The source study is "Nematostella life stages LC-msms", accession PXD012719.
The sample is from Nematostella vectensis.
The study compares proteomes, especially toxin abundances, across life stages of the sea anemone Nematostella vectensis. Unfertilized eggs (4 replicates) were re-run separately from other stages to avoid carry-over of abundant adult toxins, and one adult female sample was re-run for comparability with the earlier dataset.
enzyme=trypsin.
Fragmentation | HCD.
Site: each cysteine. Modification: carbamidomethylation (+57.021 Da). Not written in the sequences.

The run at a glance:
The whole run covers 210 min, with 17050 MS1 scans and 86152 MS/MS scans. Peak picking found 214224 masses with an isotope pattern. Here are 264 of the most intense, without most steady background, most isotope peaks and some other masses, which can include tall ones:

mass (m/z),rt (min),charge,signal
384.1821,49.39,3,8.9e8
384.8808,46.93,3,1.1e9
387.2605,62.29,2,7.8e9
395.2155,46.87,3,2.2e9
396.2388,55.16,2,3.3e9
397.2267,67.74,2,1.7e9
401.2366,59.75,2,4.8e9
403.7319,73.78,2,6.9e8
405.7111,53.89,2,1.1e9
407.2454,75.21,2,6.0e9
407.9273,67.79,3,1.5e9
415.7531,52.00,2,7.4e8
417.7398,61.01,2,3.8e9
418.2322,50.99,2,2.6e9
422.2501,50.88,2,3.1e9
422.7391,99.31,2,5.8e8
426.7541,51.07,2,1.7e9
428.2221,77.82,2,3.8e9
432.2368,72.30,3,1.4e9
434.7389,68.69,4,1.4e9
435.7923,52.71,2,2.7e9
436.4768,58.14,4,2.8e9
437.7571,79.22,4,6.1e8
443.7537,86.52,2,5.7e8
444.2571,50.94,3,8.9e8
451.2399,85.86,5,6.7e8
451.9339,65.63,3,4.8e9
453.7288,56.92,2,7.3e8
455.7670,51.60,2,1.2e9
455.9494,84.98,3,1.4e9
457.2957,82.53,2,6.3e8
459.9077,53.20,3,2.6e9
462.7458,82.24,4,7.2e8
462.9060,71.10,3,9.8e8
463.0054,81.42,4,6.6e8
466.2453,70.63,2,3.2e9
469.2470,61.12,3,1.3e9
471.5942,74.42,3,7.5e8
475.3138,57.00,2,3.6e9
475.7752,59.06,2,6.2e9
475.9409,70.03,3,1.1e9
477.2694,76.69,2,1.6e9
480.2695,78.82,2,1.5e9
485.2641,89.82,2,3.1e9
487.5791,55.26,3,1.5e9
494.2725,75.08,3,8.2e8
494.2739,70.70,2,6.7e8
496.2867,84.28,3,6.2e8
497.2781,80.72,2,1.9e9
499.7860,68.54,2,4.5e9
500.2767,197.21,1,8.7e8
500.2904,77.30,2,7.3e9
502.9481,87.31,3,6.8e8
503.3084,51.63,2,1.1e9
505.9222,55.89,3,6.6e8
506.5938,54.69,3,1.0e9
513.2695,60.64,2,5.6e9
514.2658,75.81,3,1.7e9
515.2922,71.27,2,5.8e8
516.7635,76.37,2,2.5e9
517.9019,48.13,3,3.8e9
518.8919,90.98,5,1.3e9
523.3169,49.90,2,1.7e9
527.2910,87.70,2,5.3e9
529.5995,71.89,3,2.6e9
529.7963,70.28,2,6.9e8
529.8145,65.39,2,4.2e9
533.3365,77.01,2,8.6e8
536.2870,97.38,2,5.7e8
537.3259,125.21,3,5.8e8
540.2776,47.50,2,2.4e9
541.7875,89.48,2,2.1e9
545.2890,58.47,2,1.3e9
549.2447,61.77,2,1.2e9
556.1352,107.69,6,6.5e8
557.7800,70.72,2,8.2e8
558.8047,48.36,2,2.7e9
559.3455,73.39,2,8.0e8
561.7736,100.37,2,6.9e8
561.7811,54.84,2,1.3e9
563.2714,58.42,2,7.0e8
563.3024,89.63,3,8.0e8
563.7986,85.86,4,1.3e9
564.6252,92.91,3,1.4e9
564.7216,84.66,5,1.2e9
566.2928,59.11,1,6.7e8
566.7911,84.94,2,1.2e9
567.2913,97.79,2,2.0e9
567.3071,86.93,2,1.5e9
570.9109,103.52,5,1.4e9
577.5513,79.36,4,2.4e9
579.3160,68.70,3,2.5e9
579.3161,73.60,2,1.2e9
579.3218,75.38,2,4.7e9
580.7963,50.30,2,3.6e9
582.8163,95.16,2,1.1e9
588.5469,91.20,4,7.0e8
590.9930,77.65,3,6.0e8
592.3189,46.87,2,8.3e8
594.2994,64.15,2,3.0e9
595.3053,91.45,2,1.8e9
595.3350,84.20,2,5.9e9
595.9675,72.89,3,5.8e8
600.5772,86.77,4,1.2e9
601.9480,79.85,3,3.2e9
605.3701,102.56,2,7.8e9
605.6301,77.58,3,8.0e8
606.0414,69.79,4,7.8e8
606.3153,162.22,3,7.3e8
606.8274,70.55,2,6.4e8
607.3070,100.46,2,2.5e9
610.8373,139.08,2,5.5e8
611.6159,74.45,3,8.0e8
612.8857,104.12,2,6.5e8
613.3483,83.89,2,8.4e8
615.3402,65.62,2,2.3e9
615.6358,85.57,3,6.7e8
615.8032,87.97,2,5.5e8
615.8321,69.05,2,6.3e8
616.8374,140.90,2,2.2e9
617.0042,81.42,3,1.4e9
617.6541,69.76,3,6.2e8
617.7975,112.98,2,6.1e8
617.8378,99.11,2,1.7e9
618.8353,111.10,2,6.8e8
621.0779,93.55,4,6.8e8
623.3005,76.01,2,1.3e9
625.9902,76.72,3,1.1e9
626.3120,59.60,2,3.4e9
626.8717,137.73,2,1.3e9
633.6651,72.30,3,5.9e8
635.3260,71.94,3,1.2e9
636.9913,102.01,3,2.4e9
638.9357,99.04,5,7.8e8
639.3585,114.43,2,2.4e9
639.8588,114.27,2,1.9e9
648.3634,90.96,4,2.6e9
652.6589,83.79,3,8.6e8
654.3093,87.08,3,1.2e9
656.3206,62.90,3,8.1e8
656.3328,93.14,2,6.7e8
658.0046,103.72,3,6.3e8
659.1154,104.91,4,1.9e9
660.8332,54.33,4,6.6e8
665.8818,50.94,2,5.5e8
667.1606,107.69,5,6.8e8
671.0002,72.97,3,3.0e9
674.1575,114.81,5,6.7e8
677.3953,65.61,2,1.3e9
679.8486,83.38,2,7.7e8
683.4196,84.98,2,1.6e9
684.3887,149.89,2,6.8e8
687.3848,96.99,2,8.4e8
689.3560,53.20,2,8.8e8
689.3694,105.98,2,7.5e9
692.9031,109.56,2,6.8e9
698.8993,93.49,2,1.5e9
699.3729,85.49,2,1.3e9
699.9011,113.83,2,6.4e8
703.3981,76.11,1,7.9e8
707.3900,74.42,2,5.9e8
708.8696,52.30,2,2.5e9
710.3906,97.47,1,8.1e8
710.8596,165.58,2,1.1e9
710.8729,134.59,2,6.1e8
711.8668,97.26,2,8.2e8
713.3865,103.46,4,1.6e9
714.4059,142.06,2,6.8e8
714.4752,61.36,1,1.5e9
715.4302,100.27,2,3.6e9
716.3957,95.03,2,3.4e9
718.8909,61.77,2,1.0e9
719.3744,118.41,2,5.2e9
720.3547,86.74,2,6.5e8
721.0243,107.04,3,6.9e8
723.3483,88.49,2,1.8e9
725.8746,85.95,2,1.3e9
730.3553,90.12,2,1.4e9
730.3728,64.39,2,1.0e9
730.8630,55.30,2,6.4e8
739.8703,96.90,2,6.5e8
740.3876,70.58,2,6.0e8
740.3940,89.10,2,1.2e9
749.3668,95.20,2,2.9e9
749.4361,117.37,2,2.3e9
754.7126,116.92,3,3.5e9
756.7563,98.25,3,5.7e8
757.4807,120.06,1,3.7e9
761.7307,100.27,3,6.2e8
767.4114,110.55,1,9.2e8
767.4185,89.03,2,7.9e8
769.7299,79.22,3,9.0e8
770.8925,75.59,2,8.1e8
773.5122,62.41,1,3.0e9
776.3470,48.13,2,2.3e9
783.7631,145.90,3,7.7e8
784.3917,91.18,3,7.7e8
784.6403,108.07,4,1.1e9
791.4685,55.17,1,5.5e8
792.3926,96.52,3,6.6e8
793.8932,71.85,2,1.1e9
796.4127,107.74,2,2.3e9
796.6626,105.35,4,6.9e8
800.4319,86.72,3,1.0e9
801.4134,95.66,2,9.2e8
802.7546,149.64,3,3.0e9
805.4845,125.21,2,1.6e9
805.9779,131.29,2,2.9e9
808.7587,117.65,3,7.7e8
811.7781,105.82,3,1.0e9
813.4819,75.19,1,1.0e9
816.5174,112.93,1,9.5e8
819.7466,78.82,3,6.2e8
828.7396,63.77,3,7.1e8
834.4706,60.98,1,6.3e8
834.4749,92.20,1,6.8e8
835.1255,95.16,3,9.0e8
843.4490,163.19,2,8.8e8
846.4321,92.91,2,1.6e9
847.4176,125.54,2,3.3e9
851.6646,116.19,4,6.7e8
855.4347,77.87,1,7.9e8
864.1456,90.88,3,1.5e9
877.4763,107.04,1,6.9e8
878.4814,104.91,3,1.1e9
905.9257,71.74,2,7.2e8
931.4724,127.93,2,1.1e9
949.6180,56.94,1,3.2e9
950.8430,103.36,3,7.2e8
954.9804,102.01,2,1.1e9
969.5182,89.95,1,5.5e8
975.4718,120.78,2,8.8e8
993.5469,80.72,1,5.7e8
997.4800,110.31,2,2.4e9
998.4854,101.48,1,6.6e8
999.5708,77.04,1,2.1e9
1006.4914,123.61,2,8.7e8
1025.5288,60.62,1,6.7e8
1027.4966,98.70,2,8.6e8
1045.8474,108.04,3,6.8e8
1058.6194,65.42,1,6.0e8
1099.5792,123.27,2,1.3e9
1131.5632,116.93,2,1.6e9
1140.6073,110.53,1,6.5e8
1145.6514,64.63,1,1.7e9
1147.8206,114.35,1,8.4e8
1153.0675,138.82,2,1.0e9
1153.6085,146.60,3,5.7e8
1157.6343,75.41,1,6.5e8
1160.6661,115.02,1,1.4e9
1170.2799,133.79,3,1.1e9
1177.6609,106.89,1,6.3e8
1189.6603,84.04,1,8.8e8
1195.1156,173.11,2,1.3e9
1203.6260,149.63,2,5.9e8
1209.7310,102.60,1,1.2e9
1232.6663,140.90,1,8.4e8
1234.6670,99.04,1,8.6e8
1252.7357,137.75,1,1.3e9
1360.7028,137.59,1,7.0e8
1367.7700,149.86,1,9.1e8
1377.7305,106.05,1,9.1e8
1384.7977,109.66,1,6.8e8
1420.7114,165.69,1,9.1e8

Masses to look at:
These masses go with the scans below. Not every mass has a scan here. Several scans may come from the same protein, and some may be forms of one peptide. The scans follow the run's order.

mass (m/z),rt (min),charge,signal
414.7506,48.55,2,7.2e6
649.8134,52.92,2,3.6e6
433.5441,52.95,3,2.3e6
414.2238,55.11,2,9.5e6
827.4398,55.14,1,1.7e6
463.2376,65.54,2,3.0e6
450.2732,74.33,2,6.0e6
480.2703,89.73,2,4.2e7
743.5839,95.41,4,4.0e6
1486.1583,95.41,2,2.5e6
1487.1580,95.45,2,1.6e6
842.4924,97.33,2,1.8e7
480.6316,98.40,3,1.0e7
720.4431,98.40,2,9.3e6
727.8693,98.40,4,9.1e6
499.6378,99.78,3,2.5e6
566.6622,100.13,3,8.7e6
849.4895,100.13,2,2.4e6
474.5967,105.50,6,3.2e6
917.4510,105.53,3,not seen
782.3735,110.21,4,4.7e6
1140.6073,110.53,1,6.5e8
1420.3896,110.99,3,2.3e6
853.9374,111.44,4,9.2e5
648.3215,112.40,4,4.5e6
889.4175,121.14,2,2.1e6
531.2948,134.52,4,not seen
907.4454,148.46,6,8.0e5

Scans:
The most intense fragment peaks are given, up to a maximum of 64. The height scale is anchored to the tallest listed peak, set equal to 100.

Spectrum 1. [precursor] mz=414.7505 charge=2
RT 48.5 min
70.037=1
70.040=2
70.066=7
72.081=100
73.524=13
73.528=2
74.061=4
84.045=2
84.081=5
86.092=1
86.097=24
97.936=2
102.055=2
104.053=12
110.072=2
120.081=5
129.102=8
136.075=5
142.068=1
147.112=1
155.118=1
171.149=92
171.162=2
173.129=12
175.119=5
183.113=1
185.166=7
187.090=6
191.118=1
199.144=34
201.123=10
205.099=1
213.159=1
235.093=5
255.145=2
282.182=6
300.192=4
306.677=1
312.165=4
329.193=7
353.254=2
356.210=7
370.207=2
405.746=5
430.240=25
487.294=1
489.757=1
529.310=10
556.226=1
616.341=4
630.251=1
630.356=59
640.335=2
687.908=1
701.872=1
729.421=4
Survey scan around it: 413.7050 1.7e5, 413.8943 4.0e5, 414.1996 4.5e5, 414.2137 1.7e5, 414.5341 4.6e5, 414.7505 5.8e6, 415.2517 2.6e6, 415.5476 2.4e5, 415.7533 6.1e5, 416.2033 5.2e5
Likeliest peptide: VVTVTGPR (almost certain)
Peak identities:
70.07  imm. P
72.08  imm. V
74.06  imm. T
171.15  a(2)
173.13  internal VT-CO
175.12  y(1)
183.11  internal VT-H2O
199.14  b(2)
201.12  internal VT
255.15  y(2)-NH3
282.18  b(3)-H2O
300.19  b(3)
306.68  y(6)-H2O++
312.17  y(3)-NH3
329.19  y(3)
356.21  y(7)-H2O++
405.75  parent-H2O++
430.24  y(4)
529.31  y(5)
630.36  y(6)
729.42  y(7)

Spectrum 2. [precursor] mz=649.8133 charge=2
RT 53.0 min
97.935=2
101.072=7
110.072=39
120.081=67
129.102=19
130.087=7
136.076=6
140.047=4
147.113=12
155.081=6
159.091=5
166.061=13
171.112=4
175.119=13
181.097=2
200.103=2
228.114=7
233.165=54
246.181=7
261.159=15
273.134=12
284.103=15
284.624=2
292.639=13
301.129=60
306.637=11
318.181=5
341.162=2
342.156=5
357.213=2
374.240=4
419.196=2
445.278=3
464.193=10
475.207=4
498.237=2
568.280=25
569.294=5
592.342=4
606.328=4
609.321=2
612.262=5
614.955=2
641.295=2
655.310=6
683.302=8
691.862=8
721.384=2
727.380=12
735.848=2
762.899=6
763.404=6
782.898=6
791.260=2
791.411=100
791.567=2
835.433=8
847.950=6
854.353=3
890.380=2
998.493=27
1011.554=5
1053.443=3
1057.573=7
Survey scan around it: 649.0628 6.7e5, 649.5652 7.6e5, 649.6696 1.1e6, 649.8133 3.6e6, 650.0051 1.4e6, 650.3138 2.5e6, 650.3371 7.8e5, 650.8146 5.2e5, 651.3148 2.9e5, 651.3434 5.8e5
Likeliest peptide: YHYNEFAQVK (almost certain)
Peak identities:
101.07  imm. Q
110.07  imm. H
120.08  imm. F
129.10  y(1)-H2O
130.09  y(1)-NH3
136.08  imm. Y
147.11  y(1)
200.10  internal AQ
246.18  y(2)
273.13  a(2)
301.13  b(2)
357.21  y(3)-NH3
374.24  y(3)
445.28  y(4)
464.19  b(3)
568.28  y(9)++
592.34  y(5)
641.30  parent-NH3++
721.38  y(6)
835.43  y(7)
854.35  b(6)
998.49  y(8)
1053.44  b(8)

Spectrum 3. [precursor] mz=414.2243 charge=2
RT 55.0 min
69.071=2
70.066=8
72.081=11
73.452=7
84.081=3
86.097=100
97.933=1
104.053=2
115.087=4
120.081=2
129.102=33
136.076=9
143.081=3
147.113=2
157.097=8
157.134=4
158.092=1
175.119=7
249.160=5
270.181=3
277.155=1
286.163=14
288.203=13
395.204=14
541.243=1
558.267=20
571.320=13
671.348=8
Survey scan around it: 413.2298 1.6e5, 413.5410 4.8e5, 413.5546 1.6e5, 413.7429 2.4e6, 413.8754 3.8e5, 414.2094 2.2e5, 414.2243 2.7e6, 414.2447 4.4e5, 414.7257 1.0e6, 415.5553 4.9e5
Likeliest peptide: GVIYGYR (almost certain)
Peak identities:
72.08  imm. V
86.10  imm. L/I
129.10  a(2)
136.08  imm. Y
157.10  b(2)
158.09  y(1)-NH3
175.12  y(1)
249.16  internal IY-CO
270.18  b(3)
277.16  internal IY
395.20  y(3)
541.24  y(4)-NH3
558.27  y(4)
671.35  y(5)

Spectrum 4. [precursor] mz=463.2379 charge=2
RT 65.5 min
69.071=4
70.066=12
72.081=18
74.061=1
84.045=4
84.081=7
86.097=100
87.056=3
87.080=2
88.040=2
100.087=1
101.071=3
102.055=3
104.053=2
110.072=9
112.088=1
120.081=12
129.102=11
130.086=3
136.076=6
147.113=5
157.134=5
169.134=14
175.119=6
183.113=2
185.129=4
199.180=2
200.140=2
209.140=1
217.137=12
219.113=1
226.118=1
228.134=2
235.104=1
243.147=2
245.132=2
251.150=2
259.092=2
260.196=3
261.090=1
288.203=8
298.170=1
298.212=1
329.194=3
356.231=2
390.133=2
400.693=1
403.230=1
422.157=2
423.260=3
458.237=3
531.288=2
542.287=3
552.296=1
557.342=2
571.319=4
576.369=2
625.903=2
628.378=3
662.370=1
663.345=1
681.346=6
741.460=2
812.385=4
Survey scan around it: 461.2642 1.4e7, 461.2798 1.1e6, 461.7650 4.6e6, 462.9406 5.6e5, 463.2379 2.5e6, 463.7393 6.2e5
Likeliest peptide: IMEEYLK (almost certain)
Peak identities:
84.05  imm. E-H2O
84.08  imm. K-NH3
86.10  imm. L/I
102.06  imm. E
104.05  imm. M
129.10  y(1)-H2O
130.09  y(1)-NH3
136.08  imm. Y
147.11  y(1)
217.14  a(2)
245.13  b(2)
259.09  internal EE
260.20  y(2)
261.09  internal ME
390.13  internal MEE
422.16  internal EEY
423.26  y(3)
681.35  y(5)
812.39  y(6)

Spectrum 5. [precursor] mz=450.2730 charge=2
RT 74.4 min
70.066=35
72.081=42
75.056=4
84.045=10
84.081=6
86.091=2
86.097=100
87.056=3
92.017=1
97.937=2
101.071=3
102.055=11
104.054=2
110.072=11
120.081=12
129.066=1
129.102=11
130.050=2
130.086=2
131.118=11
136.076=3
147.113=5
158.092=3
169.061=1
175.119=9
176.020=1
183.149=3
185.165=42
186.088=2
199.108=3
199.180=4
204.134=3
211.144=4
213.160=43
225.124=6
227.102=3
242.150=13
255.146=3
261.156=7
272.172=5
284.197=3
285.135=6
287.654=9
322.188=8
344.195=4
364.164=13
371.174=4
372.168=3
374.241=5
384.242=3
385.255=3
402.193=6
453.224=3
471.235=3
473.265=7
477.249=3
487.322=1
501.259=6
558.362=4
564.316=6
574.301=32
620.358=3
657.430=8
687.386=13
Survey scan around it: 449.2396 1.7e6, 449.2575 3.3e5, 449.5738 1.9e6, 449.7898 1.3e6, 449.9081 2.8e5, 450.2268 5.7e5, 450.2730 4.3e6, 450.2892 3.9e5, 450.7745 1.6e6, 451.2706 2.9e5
Likeliest peptide: VLLPLCGK (almost certain)
Peak identities:
70.07  imm. P
72.08  imm. V
84.08  imm. K-NH3
86.10  imm. L/I
129.10  y(1)-H2O
130.09  y(1)-NH3
147.11  y(1)
183.15  internal LP-CO
185.17  a(2)
204.13  y(2)
211.14  internal LP
213.16  b(2)
287.65  y(5)++
344.20  y(6)++
364.16  y(3)
371.17  internal PLC
477.25  y(4)
574.30  y(5)
687.39  y(6)

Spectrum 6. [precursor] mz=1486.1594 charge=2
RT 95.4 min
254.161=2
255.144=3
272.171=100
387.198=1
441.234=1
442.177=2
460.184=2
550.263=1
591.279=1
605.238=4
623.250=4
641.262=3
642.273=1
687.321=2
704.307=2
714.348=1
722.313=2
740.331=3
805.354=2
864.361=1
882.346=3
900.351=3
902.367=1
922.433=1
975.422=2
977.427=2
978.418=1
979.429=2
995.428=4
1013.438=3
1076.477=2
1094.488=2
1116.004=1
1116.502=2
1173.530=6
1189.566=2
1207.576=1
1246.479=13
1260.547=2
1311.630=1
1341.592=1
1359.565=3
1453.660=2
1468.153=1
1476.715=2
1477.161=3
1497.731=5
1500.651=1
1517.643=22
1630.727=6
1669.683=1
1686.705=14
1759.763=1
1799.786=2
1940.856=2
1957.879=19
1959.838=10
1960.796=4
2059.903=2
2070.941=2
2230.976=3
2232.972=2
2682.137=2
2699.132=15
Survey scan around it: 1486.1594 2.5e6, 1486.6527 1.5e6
Likeliest peptide: SAMSTYVCLPTELPCSPTSSNHYDPR picked at isotope +1 (almost certain)
Peak identities:
254.16  y(2)-H2O
255.14  y(2)-NH3
272.17  y(2)
387.20  y(3)
441.23  internal LPTE
442.18  internal PCSP
460.18  b(5)-H2O
550.26  y(4)
623.25  b(6)-H2O
641.26  b(6)
687.32  y(5)
722.31  b(7)-H2O
740.33  b(7)
882.35  b(8)-H2O
900.35  b(8)
975.42  y(8)
979.43  y(17)++
995.43  b(9)-H2O
1013.44  b(9)
1076.48  y(9)
1116.00  y(19)++
1116.50  y(19)++ 13C
1173.53  y(10)
1260.55  y(11)
1453.66  b(13)
1477.16  parent-NH3++
1517.64  y(13)
1630.73  y(14)
1759.76  y(15)
1940.86  y(17)-NH3
1957.88  y(17)
2070.94  y(18)
2230.98  y(19)
2682.14  b(24)-NH3
2699.13  b(24)

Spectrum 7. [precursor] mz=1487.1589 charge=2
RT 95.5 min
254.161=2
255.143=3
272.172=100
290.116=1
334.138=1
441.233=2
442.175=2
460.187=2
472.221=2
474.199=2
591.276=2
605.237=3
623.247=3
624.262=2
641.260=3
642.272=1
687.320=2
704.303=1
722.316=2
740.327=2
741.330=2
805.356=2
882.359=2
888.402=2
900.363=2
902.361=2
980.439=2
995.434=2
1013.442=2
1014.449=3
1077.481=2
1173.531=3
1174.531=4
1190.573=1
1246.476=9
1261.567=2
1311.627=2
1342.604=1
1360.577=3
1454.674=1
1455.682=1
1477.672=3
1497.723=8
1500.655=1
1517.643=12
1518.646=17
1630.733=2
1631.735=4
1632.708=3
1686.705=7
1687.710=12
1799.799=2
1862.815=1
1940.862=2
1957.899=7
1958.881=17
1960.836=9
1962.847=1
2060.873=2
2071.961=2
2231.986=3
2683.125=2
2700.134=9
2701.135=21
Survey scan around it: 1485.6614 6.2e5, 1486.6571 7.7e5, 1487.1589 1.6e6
Likeliest peptide: SAMSTYVCLPTELPCSPTSSNHYDPR picked at isotope +3 (more likely than not); SAMSTYVCLPTELPCSPTSSN[+0.9840]HYDPR picked at isotope +2 (less likely)
Peak identities (best match):
254.16  y(2)-H2O
255.14  y(2)-NH3
272.17  y(2)
290.12  b(3)
441.23  internal LPTE
442.18  internal PCSP
460.19  b(5)-H2O
472.22  internal CLPT
623.25  b(6)-H2O
641.26  b(6)
687.32  y(5)
722.32  b(7)-H2O
740.33  b(7)
741.33  b(7) 13C
882.36  b(8)-H2O
888.40  y(7)
900.36  b(8)
995.43  b(9)-H2O
1013.44  b(9)
1014.45  b(9) 13C
1173.53  y(10)
1174.53  y(10) 13C
1517.64  y(13)
1518.65  y(13) 13C
1630.73  y(14)
1631.74  y(14) 13C
1940.86  y(17)-NH3
1957.90  y(17)

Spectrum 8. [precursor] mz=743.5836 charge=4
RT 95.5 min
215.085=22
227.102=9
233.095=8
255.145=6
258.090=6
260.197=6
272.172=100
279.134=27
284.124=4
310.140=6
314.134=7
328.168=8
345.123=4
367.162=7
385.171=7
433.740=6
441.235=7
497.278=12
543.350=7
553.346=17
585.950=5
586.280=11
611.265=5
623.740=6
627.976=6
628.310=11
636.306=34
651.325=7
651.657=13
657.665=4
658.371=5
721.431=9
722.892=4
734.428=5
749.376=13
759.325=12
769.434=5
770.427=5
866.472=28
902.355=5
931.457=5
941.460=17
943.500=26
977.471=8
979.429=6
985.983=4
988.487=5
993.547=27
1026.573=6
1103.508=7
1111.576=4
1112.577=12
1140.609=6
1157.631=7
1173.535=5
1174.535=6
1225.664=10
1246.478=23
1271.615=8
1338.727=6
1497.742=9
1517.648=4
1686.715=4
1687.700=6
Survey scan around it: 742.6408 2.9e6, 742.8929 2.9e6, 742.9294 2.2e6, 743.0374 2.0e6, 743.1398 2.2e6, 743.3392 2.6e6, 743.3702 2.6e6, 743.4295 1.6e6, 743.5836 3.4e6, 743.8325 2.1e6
Likeliest peptide: SAMSTYVCLPTELPCSPTSSNHYDPR picked at isotope +1 (about even)
Peak identities:
255.15  y(2)-NH3
272.17  y(2)
759.33  y(13)++
979.43  y(17)++
1173.54  y(10)
1174.54  y(10) 13C
1517.65  y(13)

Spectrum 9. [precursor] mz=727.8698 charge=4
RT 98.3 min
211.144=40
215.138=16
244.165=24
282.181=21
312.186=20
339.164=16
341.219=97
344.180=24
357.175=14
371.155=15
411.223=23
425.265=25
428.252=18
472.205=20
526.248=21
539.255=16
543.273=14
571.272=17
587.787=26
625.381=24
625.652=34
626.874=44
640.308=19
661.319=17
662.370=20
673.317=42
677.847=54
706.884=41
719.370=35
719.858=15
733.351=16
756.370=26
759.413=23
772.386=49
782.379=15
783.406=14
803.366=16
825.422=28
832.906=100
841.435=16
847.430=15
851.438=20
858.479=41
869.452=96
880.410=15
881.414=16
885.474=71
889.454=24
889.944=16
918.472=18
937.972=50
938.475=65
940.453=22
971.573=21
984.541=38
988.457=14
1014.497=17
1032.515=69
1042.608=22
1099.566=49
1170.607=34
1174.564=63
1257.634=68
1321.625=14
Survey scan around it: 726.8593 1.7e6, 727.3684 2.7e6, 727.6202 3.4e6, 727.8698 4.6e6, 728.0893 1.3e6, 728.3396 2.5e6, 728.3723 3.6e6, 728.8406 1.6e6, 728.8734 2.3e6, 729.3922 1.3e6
Likeliest peptide: KTPWEGGLYPITLEFPHDYPHSPPK picked at isotope +2 (almost certain)
Peak identities:
211.14  internal PI
215.14  internal IT
244.17  y(2)
341.22  y(3)
344.18  internal TLE
357.18  internal EGGL
411.22  y(4)-NH3
428.25  y(4)
539.26  y(9)++
587.79  y(10)++
625.65  y(16)+++
640.31  internal PWEGGL
661.32  y(11)++
662.37  y(6)
756.37  b(7)
782.38  y(13)++
825.42  y(7)
832.91  y(14)++
851.44  b(8)-H2O
869.45  b(8)
889.45  y(15)++
937.97  y(16)++
938.48  y(16)++ 13C
940.45  y(8)
1014.50  b(9)-H2O
1032.52  b(9)
1174.56  y(10)
1321.63  y(11)

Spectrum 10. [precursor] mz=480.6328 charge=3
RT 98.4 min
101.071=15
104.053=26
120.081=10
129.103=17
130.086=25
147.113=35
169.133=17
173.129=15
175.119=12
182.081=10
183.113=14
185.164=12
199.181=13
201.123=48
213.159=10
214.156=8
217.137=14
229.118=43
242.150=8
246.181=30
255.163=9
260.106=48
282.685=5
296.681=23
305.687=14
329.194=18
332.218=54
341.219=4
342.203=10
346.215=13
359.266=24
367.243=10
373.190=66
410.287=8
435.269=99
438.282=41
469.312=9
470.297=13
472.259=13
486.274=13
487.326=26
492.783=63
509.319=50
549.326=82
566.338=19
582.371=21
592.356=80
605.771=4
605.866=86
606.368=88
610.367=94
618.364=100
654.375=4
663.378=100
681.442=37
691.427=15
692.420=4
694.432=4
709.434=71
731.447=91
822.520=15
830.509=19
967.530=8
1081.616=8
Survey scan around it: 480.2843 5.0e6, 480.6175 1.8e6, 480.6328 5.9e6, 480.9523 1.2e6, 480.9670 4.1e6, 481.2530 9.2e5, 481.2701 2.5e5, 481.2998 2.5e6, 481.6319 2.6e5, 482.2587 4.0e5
Likeliest peptide: RPLAATVLMQIVK (almost certain)
Peak identities:
101.07  imm. Q
104.05  imm. M
129.10  y(1)-H2O
130.09  y(1)-NH3
147.11  y(1)
173.13  internal TV-CO
175.12  b(3)-H2O++
183.11  internal TV-H2O
185.16  internal VL-CO
201.12  internal TV
213.16  internal VL
214.16  internal QI-CO
242.15  internal QI
246.18  y(2)
255.16  b(5)++
260.11  internal MQ
296.68  b(6)-H2O++
305.69  b(6)++
341.22  internal QIV
346.22  b(7)-H2O++
359.27  y(3)
367.24  b(3)
373.19  internal LMQ
410.29  a(4)
438.28  b(4)
469.31  y(4)-H2O
470.30  y(4)-NH3
472.26  internal VLMQ
486.27  internal LMQI
487.33  y(4)
509.32  b(5)
582.37  a(6)
592.36  b(6)-H2O
610.37  b(6)
618.36  y(5)
681.44  a(7)
691.43  b(7)-H2O
709.43  b(7)
731.45  y(6)
822.52  b(8)
830.51  y(7)
1081.62  b(10)

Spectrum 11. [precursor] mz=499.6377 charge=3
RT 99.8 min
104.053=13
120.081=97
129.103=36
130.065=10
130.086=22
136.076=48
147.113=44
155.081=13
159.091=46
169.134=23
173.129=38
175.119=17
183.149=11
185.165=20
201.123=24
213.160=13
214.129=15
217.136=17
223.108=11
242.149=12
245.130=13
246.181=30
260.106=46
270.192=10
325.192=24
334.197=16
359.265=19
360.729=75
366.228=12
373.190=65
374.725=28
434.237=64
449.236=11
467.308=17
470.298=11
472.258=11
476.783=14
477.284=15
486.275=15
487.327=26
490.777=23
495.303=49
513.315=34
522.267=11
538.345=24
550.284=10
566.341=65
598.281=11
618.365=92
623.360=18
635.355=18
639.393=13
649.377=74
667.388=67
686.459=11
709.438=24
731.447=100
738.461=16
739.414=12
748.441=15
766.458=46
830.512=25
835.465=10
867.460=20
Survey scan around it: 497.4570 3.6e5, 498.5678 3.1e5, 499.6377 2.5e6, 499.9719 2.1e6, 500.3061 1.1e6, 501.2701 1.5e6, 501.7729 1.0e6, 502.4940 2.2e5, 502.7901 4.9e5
Against scan 10, the neutral mass is about 57.01 Da heavier. Recurring here: that scan's y(1), y(2), y(3), y(4), y(5), y(6) and y(7). Shifted by that mass, divided by the ion's charge: scan 10's b(4) to 495.30 (b(5) here), b(5) to 566.34 (b(6) here), b(6) to 667.39 (b(7) here), b(6)++ to 334.20 (b(7)++ here), b(7) to 766.46 (b(8) here).
Likeliest peptide: GRPLAATVLMQIVK (almost certain)
Peak identities:
104.05  imm. M
129.10  y(1)-H2O
130.09  y(1)-NH3
147.11  y(1)
173.13  internal TV-CO
185.17  internal VL-CO
201.12  internal TV
213.16  internal VL
214.13  b(2)
217.14  internal LM-CO
242.15  internal QI
245.13  internal LM
246.18  y(2)
260.11  internal MQ
325.19  b(7)-H2O++
334.20  b(7)++
359.27  y(3)
366.23  y(6)++
373.19  internal LMQ
374.73  b(8)-H2O++
467.31  a(5)
470.30  y(4)-NH3
472.26  internal VLMQ
486.28  internal LMQI
487.33  y(4)
495.30  b(5)
538.35  a(6)
566.34  b(6)
618.37  y(5)
639.39  a(7)
649.38  b(7)-H2O
667.39  b(7)
731.45  y(6)
738.46  a(8)
748.44  b(8)-H2O
766.46  b(8)
830.51  y(7)

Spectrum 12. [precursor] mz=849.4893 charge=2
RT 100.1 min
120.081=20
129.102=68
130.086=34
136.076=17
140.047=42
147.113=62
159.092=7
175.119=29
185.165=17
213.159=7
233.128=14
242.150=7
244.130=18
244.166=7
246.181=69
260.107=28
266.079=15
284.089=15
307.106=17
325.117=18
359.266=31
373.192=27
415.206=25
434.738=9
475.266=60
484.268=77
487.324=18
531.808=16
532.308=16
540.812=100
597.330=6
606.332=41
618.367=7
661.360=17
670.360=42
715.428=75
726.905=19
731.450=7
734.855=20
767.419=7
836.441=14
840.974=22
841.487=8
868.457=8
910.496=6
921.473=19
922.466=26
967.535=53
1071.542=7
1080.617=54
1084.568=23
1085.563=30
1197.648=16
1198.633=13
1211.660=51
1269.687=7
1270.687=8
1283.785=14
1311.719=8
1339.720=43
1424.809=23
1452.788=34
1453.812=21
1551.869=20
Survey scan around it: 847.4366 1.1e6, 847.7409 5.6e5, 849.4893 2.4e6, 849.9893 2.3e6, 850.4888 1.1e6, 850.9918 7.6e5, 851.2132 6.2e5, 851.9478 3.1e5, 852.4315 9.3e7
Compared with scan 11, this peptide measures about 201.07 Da heavier. The peaks in common include scan 11's y(1), y(2), y(3), y(4), y(5) and y(6). Shifted by that mass, divided by the ion's charge: scan 11's b(2) to 415.21 (b(5) here), b(6) to 767.42 (b(9) here), b(7) to 868.46 (b(10) here), b(7)++ to 434.74 (b(10)++ here), b(8) to 967.54 (b(11) here).
Likeliest peptide: GSGGRPLAATVLMQIVK (almost certain)
Peak identities:
129.10  y(1)-H2O
130.09  y(1)-NH3
147.11  y(1)
185.17  internal VL-CO
213.16  internal VL
242.15  internal QI
244.13  internal AAT
246.18  y(2)
260.11  internal MQ
359.27  y(3)
373.19  internal LMQ
415.21  b(5)
434.74  b(10)++
475.27  b(11)-H2O++
484.27  b(11)++
487.32  y(4)
531.81  b(12)-H2O++
532.31  b(12)-H2O++ 13C
540.81  b(12)++
597.33  b(13)-H2O++
606.33  b(13)++
618.37  y(5)
661.36  b(14)-H2O++
670.36  b(14)++
726.91  b(15)++
731.45  y(6)
767.42  b(9)
840.97  parent-NH3++
868.46  b(10)
967.54  b(11)
1080.62  b(12)
1211.66  b(13)
1283.79  y(12)
1311.72  a(14)
1339.72  b(14)
1424.81  a(15)
1452.79  b(15)
1551.87  b(16)

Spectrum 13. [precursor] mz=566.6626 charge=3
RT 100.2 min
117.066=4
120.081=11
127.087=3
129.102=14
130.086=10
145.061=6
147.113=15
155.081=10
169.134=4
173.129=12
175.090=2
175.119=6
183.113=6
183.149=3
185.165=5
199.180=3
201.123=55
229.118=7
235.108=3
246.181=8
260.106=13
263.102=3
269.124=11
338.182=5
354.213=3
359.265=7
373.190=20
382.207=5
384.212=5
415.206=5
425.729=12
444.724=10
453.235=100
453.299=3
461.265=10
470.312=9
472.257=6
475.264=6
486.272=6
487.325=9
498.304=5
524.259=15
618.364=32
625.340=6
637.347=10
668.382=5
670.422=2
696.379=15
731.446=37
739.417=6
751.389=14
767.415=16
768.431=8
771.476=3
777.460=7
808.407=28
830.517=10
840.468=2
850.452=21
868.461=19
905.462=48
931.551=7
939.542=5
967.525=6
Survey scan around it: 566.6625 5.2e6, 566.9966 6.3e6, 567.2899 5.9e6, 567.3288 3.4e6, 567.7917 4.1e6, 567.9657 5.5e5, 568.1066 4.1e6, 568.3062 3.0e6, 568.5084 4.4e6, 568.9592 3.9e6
The same neutral mass as scan 12, in a different charge state and at about the same time. Recurring here: scan 12's b(10), b(11), y(1), y(2), y(3), y(4), y(5) and y(6).
Likeliest peptide: GSGGRPLAATVLMQIVK (almost certain)
Peak identities:
117.07  a(2)
129.10  y(1)-H2O
130.09  y(1)-NH3
145.06  b(2)
147.11  y(1)
246.18  y(2)
359.27  y(3)
373.19  internal LMQ
384.21  b(9)++
415.21  b(5)
425.73  b(10)-H2O++
472.26  internal VLMQ
475.26  b(11)-H2O++
486.27  internal LMQI
487.33  y(4)
618.36  y(5)
625.34  b(7)
668.38  a(8)
696.38  b(8)
731.45  y(6)
739.42  a(9)
767.42  b(9)
777.46  y(15)++
830.52  y(7)
840.47  a(10)
850.45  b(10)-H2O
868.46  b(10)
939.54  a(11)
967.53  b(11)

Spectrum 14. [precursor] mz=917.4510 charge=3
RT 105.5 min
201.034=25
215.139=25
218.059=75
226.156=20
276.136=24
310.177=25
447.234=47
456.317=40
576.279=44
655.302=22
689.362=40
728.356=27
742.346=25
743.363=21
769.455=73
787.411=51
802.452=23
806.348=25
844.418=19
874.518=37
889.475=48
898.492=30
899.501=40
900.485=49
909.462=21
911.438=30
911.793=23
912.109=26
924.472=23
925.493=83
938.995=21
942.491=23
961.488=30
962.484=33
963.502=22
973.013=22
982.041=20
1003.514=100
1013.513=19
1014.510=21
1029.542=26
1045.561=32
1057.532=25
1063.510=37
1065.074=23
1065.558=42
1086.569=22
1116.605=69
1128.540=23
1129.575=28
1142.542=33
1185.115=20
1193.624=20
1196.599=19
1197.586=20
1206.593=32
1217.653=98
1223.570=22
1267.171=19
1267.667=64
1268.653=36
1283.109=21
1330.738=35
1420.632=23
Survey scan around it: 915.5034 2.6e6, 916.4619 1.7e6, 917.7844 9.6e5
Likeliest peptide: GCFQEALKEGDGQLTLNSLIEHYK (almost certain)
Peak identities:
215.14  internal LT
218.06  b(2)
276.14  internal FQ
310.18  y(2)
447.23  y(3)
576.28  y(4)
689.36  y(5)
802.45  y(6)
806.35  b(7)
889.48  y(7)
911.44  parent-H2O+++
911.79  parent-NH3+++
973.01  y(17)++
1003.51  y(8)
1029.54  y(18)++
1065.07  y(19)++
1116.61  y(9)
1129.58  y(20)++
1185.12  y(21)-NH3++
1193.62  y(21)++
1217.65  y(10)
1267.17  y(22)++
1330.74  y(11)
1420.63  b(13)

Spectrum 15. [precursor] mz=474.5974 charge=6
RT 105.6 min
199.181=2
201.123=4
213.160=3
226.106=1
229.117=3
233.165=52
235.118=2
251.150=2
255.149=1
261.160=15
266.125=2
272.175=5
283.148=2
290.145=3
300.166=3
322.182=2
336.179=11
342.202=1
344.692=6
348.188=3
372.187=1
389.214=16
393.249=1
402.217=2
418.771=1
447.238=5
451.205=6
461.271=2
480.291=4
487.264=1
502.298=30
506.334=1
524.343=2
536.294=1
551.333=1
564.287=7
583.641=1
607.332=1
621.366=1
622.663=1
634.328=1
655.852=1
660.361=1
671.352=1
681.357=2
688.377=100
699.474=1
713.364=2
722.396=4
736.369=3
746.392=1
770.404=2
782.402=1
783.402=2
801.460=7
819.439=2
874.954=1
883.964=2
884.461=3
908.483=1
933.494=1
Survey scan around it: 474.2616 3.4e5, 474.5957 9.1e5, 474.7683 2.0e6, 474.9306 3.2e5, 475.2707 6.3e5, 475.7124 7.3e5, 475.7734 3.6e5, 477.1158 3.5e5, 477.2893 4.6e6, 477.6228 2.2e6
Likeliest peptide: HQQGLISVLVEVIDHHKDELAPHVK picked at isotope +1 (highly likely)
Peak identities:
226.11  b(4)++
266.13  b(2)
451.21  b(4)
480.29  y(4)
536.29  a(5)
551.33  y(5)
564.29  b(5)
622.66  y(16)+++
655.85  y(11)++
660.36  y(17)+++
713.36  y(12)++
722.40  y(19)+++
746.39  b(7)-H2O
819.44  y(14)++
874.95  y(15)-H2O++
883.96  y(15)++
884.46  y(15)++ 13C
908.48  y(8)
933.49  y(16)++

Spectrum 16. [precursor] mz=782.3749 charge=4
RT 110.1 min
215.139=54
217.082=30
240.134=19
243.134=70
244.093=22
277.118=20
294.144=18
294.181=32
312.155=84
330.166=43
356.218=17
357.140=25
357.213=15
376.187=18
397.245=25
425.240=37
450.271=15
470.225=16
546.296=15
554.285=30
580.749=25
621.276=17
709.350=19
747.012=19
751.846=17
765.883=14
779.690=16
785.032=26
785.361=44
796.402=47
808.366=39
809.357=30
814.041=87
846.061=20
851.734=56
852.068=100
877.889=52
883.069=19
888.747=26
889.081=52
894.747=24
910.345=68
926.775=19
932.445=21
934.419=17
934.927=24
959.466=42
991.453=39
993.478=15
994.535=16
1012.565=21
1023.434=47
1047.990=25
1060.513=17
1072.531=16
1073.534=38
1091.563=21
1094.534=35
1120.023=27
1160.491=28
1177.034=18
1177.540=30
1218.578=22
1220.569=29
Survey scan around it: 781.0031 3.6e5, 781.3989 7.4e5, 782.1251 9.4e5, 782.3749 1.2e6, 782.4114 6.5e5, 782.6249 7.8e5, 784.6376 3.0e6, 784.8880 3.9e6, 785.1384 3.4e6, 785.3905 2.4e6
Likeliest peptide: ESILELSNGSLNLHDTLQHLCETCGQR picked at isotope +2 (more likely than not); ESILELSN[+0.9840]GSLNLHDTLQHLCETCGQR picked at isotope +1 (less likely)
Peak identities (best match):
215.14  internal TL
217.08  b(2)
243.13  internal LE
312.16  b(3)-H2O
330.17  b(3)
356.22  internal ILE
425.24  b(4)-H2O
554.29  b(5)-H2O
580.75  y(9)++
621.28  y(5)
747.01  y(19)+++
751.85  y(12)++
785.03  y(20)+++
785.36  y(20)+++ 13C
809.36  y(13)++
814.04  y(21)+++
851.73  y(22)+++
852.07  y(22)+++ 13C
877.89  y(14)++
894.75  y(23)+++
910.35  y(7)
932.45  y(24)+++
934.42  y(15)++
934.93  y(15)++ 13C
991.45  y(16)++
1023.43  y(8)
1047.99  y(17)++
1120.02  y(19)++
1160.49  y(9)
1177.03  y(20)++
1177.54  y(20)++ 13C
1220.57  y(21)++

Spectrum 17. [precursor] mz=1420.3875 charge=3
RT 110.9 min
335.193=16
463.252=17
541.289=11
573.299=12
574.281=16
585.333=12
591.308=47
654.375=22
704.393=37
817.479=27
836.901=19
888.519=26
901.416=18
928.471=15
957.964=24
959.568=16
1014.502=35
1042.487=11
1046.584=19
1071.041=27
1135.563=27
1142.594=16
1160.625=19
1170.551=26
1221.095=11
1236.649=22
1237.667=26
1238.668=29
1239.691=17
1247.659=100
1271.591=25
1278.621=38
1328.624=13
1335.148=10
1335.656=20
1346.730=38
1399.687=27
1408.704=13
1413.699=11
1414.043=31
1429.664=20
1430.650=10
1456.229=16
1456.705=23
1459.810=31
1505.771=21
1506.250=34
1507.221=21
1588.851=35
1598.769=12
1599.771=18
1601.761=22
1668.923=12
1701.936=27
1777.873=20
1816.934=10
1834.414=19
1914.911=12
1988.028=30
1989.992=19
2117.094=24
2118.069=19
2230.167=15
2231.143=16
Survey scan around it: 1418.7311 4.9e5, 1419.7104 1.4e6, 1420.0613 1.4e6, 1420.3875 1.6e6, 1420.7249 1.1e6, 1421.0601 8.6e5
Likeliest peptide: MRPGVICNNQTGTKDEIIIEGNDIELVSNSAALIQQSTK picked at isotope +2 (almost certain)
Peak identities:
335.19  y(3)
463.25  y(4)
541.29  b(5)
573.30  y(5)-H2O
574.28  y(5)-NH3
591.31  y(5)
654.38  b(6)
704.39  y(6)
817.48  y(7)
836.90  b(15)++
888.52  y(8)
901.42  b(16)++
957.96  b(17)++
959.57  y(9)
1014.50  b(18)++
1042.49  b(9)
1046.58  y(10)
1071.04  b(19)++
1135.56  b(20)++
1160.63  y(11)
1170.55  b(10)
1221.10  b(22)++
1247.66  y(12)
1271.59  b(11)
1278.62  b(23)++
1328.62  b(12)
1335.15  b(24)++
1335.66  b(24)++ 13C
1346.73  y(13)
1399.69  b(25)++
1413.70  parent-H2O+++
1414.04  parent-NH3+++
1429.66  b(13)
1456.23  b(26)++
1459.81  y(14)
1505.77  b(27)++
1588.85  y(15)
1701.94  y(16)
1816.93  y(17)
1914.91  b(17)
1988.03  y(19)
2117.09  y(20)
2230.17  y(21)

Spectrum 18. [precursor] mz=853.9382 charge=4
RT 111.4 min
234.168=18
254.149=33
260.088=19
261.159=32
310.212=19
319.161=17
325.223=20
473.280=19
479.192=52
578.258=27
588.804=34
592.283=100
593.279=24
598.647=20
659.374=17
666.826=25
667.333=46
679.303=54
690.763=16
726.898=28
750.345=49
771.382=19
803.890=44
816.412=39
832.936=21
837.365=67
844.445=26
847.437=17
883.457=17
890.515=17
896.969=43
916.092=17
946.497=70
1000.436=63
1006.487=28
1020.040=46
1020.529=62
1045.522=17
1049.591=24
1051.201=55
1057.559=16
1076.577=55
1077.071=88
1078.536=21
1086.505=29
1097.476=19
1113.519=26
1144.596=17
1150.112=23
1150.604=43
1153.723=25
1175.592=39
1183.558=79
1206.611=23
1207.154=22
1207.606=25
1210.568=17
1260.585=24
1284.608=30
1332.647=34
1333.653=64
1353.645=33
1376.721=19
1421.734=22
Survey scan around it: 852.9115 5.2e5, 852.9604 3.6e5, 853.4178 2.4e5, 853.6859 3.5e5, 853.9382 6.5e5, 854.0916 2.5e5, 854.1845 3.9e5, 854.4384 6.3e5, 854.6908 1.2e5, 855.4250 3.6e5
Likeliest peptide: FIPVLYVSPKPERADPDQVFLYSATVCDGK picked at isotope +1 (highly likely); FIPVLYVSPKPERADPDQ[+0.9840]VFLYSATVCDGK (less likely)
Peak identities (best match):
261.16  b(2)
310.21  internal IPV
319.16  y(3)
479.19  y(4)
578.26  y(5)
659.37  internal PVLYVS
679.30  y(6)
750.35  y(7)
837.37  y(8)
896.97  b(16)-NH3++
1000.44  y(9)
1051.20  y(28)+++
1076.58  b(19)++
1077.07  b(19)++ 13C
1113.52  y(10)
1150.11  b(20)++
1150.60  b(20)++ 13C
1260.59  y(11)

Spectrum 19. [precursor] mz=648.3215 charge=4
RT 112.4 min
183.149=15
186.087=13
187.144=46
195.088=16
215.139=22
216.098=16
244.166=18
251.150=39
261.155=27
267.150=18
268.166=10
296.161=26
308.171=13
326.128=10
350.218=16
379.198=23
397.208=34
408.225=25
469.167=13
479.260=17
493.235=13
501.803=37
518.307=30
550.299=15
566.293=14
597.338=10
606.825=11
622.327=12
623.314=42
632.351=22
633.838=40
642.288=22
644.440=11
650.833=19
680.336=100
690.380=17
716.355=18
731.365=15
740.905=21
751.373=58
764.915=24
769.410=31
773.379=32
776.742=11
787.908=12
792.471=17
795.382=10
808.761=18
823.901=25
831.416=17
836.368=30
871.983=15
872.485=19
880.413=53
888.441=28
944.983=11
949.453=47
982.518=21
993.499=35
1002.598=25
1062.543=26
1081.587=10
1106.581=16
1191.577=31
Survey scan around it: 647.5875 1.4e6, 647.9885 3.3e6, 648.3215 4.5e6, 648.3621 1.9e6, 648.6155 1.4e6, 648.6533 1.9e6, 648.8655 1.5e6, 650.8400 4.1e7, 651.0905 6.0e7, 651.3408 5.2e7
Likeliest peptide: EGDGQLTLNSLIEHYKELEGSEK picked at isotope +1 (about even)
Peak identities:
469.17  b(5)-H2O
731.37  y(12)++
773.38  y(7)-H2O
787.91  y(13)++
831.42  y(14)++
888.44  y(15)++
944.98  y(16)++

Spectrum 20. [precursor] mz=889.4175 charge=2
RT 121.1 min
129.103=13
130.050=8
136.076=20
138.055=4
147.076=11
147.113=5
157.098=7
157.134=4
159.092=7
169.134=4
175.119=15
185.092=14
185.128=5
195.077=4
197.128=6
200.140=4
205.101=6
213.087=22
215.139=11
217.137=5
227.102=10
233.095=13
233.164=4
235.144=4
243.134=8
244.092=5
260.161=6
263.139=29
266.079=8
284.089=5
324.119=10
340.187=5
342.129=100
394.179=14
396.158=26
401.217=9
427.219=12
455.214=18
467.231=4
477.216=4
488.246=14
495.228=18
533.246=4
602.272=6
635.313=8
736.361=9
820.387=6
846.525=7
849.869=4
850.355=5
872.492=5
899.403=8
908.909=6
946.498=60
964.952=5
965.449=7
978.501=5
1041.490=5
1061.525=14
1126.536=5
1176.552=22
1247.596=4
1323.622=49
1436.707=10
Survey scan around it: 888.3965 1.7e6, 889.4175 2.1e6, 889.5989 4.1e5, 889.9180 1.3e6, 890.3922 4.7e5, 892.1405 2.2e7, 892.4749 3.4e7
Likeliest peptide: DPEIFDDPLTFSPER (almost certain)
Peak identities:
175.12  y(1)
185.09  a(2)
195.08  b(2)-H2O
197.13  internal LT-H2O
213.09  b(2)
215.14  internal LT
227.10  internal PE
243.13  internal EI
324.12  b(3)-H2O
340.19  internal PEI
342.13  b(3)
401.22  y(3)
427.22  a(4)
455.21  b(4)
488.25  y(4)
635.31  y(5)
736.36  y(6)
946.50  y(8)
1061.53  y(9)
1176.55  y(10)
1323.62  y(11)
1436.71  y(12)

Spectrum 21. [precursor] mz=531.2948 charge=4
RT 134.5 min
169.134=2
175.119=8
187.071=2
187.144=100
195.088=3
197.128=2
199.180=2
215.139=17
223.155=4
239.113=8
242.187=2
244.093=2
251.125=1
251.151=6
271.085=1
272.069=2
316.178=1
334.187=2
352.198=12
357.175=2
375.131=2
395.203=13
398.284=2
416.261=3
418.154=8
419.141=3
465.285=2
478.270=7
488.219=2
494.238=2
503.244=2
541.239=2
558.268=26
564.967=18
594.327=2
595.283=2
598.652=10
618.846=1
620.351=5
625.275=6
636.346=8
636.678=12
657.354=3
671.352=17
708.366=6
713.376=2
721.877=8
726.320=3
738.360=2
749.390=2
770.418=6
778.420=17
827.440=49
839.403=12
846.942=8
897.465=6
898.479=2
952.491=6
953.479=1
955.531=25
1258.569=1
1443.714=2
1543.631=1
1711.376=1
Likeliest peptide: TIITHIENMIKGVIYGYR picked at isotope +1 (almost certain)
Peak identities:
175.12  y(1)
187.14  a(2)
197.13  b(2)-H2O
215.14  b(2)
223.16  internal HI-CO
239.11  internal TH
242.19  internal IK
244.09  internal EN
251.15  internal HI
334.19  internal ITH-H2O
352.20  internal ITH
357.18  internal IEN
375.13  internal ENM
395.20  y(3)
478.27  y(8)++
488.22  internal IENM
494.24  internal HIEN
541.24  y(4)-NH3
558.27  y(4)
564.97  y(14)+++
598.65  y(15)+++
636.35  y(16)+++
636.68  y(16)+++ 13C
657.35  y(11)++
671.35  y(5)
721.88  y(12)++
770.42  y(6)
778.42  y(13)++
827.44  y(7)
846.94  y(14)++
897.47  y(15)++
955.53  y(8)

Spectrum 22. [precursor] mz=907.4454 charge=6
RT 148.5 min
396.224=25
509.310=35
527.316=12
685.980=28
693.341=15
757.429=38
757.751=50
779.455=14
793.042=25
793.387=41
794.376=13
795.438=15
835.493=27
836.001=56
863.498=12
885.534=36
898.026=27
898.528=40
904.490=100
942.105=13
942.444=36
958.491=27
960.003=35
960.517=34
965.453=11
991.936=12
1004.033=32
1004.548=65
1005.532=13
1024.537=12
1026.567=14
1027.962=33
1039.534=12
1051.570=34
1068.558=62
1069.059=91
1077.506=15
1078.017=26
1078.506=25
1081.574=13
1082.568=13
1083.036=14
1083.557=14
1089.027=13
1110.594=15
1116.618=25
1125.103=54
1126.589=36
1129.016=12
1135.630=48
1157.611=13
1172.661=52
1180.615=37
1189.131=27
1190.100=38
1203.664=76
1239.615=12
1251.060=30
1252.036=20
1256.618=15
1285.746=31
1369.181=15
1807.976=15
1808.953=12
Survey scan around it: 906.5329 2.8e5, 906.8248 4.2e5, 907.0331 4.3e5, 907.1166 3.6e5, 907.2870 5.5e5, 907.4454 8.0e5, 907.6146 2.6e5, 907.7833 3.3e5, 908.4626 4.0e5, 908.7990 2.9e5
Likeliest peptide: no reliable match

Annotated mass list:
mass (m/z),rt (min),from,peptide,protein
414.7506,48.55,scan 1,VVTVTGPR,Large ribosomal subunit protein uL6 (A7S3C2)
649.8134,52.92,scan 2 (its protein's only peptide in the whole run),YHYNEFAQVK,Protein phosphatase inhibitor 2 (A7SFN4) (rests on one peptide)
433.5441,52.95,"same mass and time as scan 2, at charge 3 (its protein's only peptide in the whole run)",YHYNEFAQVK,Protein phosphatase inhibitor 2 (A7SFN4) (rests on one peptide)
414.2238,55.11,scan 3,GVIYGYR,Large ribosomal subunit protein uL6 (A7S3C2)
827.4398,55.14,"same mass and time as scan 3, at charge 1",GVIYGYR,Large ribosomal subunit protein uL6 (A7S3C2)
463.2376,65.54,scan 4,IMEEYLK,JmjC domain-containing protein (A7SFI3)
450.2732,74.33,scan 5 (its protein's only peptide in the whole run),VLLPLCGK,thiopurine S-methyltransferase (A7RKP1) (rests on one peptide)
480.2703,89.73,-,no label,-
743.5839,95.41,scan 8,SAMSTYVCLPTELPCSPTSSNHYDPR picked at isotope +1 (uncertain),"Uncharacterized protein (A7SAP7), if the peptide is right"
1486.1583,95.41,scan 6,SAMSTYVCLPTELPCSPTSSNHYDPR picked at isotope +1,Uncharacterized protein (A7SAP7)
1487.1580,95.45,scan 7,SAMSTYVCLPTELPCSPTSSNHYDPR picked at isotope +3 (uncertain),Uncharacterized protein (A7SAP7)
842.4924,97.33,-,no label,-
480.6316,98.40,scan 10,RPLAATVLMQIVK,Uncharacterized protein (A7SAP7)
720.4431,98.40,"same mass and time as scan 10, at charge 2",RPLAATVLMQIVK,Uncharacterized protein (A7SAP7)
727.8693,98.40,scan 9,KTPWEGGLYPITLEFPHDYPHSPPK picked at isotope +2,UBC core domain-containing protein (A7RLE1)
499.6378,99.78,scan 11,GRPLAATVLMQIVK,Uncharacterized protein (A7SAP7)
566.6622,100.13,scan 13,GSGGRPLAATVLMQIVK,Uncharacterized protein (A7SAP7)
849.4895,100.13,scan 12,GSGGRPLAATVLMQIVK,Uncharacterized protein (A7SAP7)
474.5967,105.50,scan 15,HQQGLISVLVEVIDHHKDELAPHVK picked at isotope +1,Uncharacterized protein (A7SCR9)
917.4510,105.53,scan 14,GCFQEALKEGDGQLTLNSLIEHYK,JmjC domain-containing protein (A7SFI3)
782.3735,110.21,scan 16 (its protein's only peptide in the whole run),ESILELSNGSLNLHDTLQHLCETCGQR picked at isotope +2 (uncertain),Transient receptor potential cation channel subfamily M member 2 (A7S2N1) (rests on one peptide)
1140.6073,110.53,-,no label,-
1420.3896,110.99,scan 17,MRPGVICNNQTGTKDEIIIEGNDIELVSNSAALIQQSTK picked at isotope +2,Large ribosomal subunit protein uL6 (A7S3C2)
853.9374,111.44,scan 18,FIPVLYVSPKPERADPDQVFLYSATVCDGK picked at isotope +1,Uncharacterized protein (A7SAP7)
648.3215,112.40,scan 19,EGDGQLTLNSLIEHYKELEGSEK picked at isotope +1 (uncertain),"JmjC domain-containing protein (A7SFI3), if the peptide is right"
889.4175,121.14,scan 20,DPEIFDDPLTFSPER,"Cholesterol side-chain cleavage enzyme, mitochondrial (A7T0U6)"
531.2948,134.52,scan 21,TIITHIENMIKGVIYGYR picked at isotope +1,Large ribosomal subunit protein uL6 (A7S3C2)
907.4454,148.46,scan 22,no label,-

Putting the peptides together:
- Scans 1, 3, 17 and 21: 4 peptides of Large ribosomal subunit protein uL6 (NEMVEDRAFT_v1g242566, A7S3C2). These scans cover residues 24-31, 70-87 and 126-164 of its 189 residues.
- Scans 4 and 14: 2 peptides of JmjC domain-containing protein (NEMVEDRAFT_v1g244906, A7SFI3). These scans cover residues 416-439 and 503-509 of its 526 residues. Scan 19 may belong here too.
- Scans 6, 7, 10, 11, 12, 13 and 18: 5 peptides of Uncharacterized protein (NEMVEDRAFT_v1g244012, A7SAP7). These scans cover residues 31-60, 171-187 and 229-254 of its 299 residues. Scan 8 may belong here too.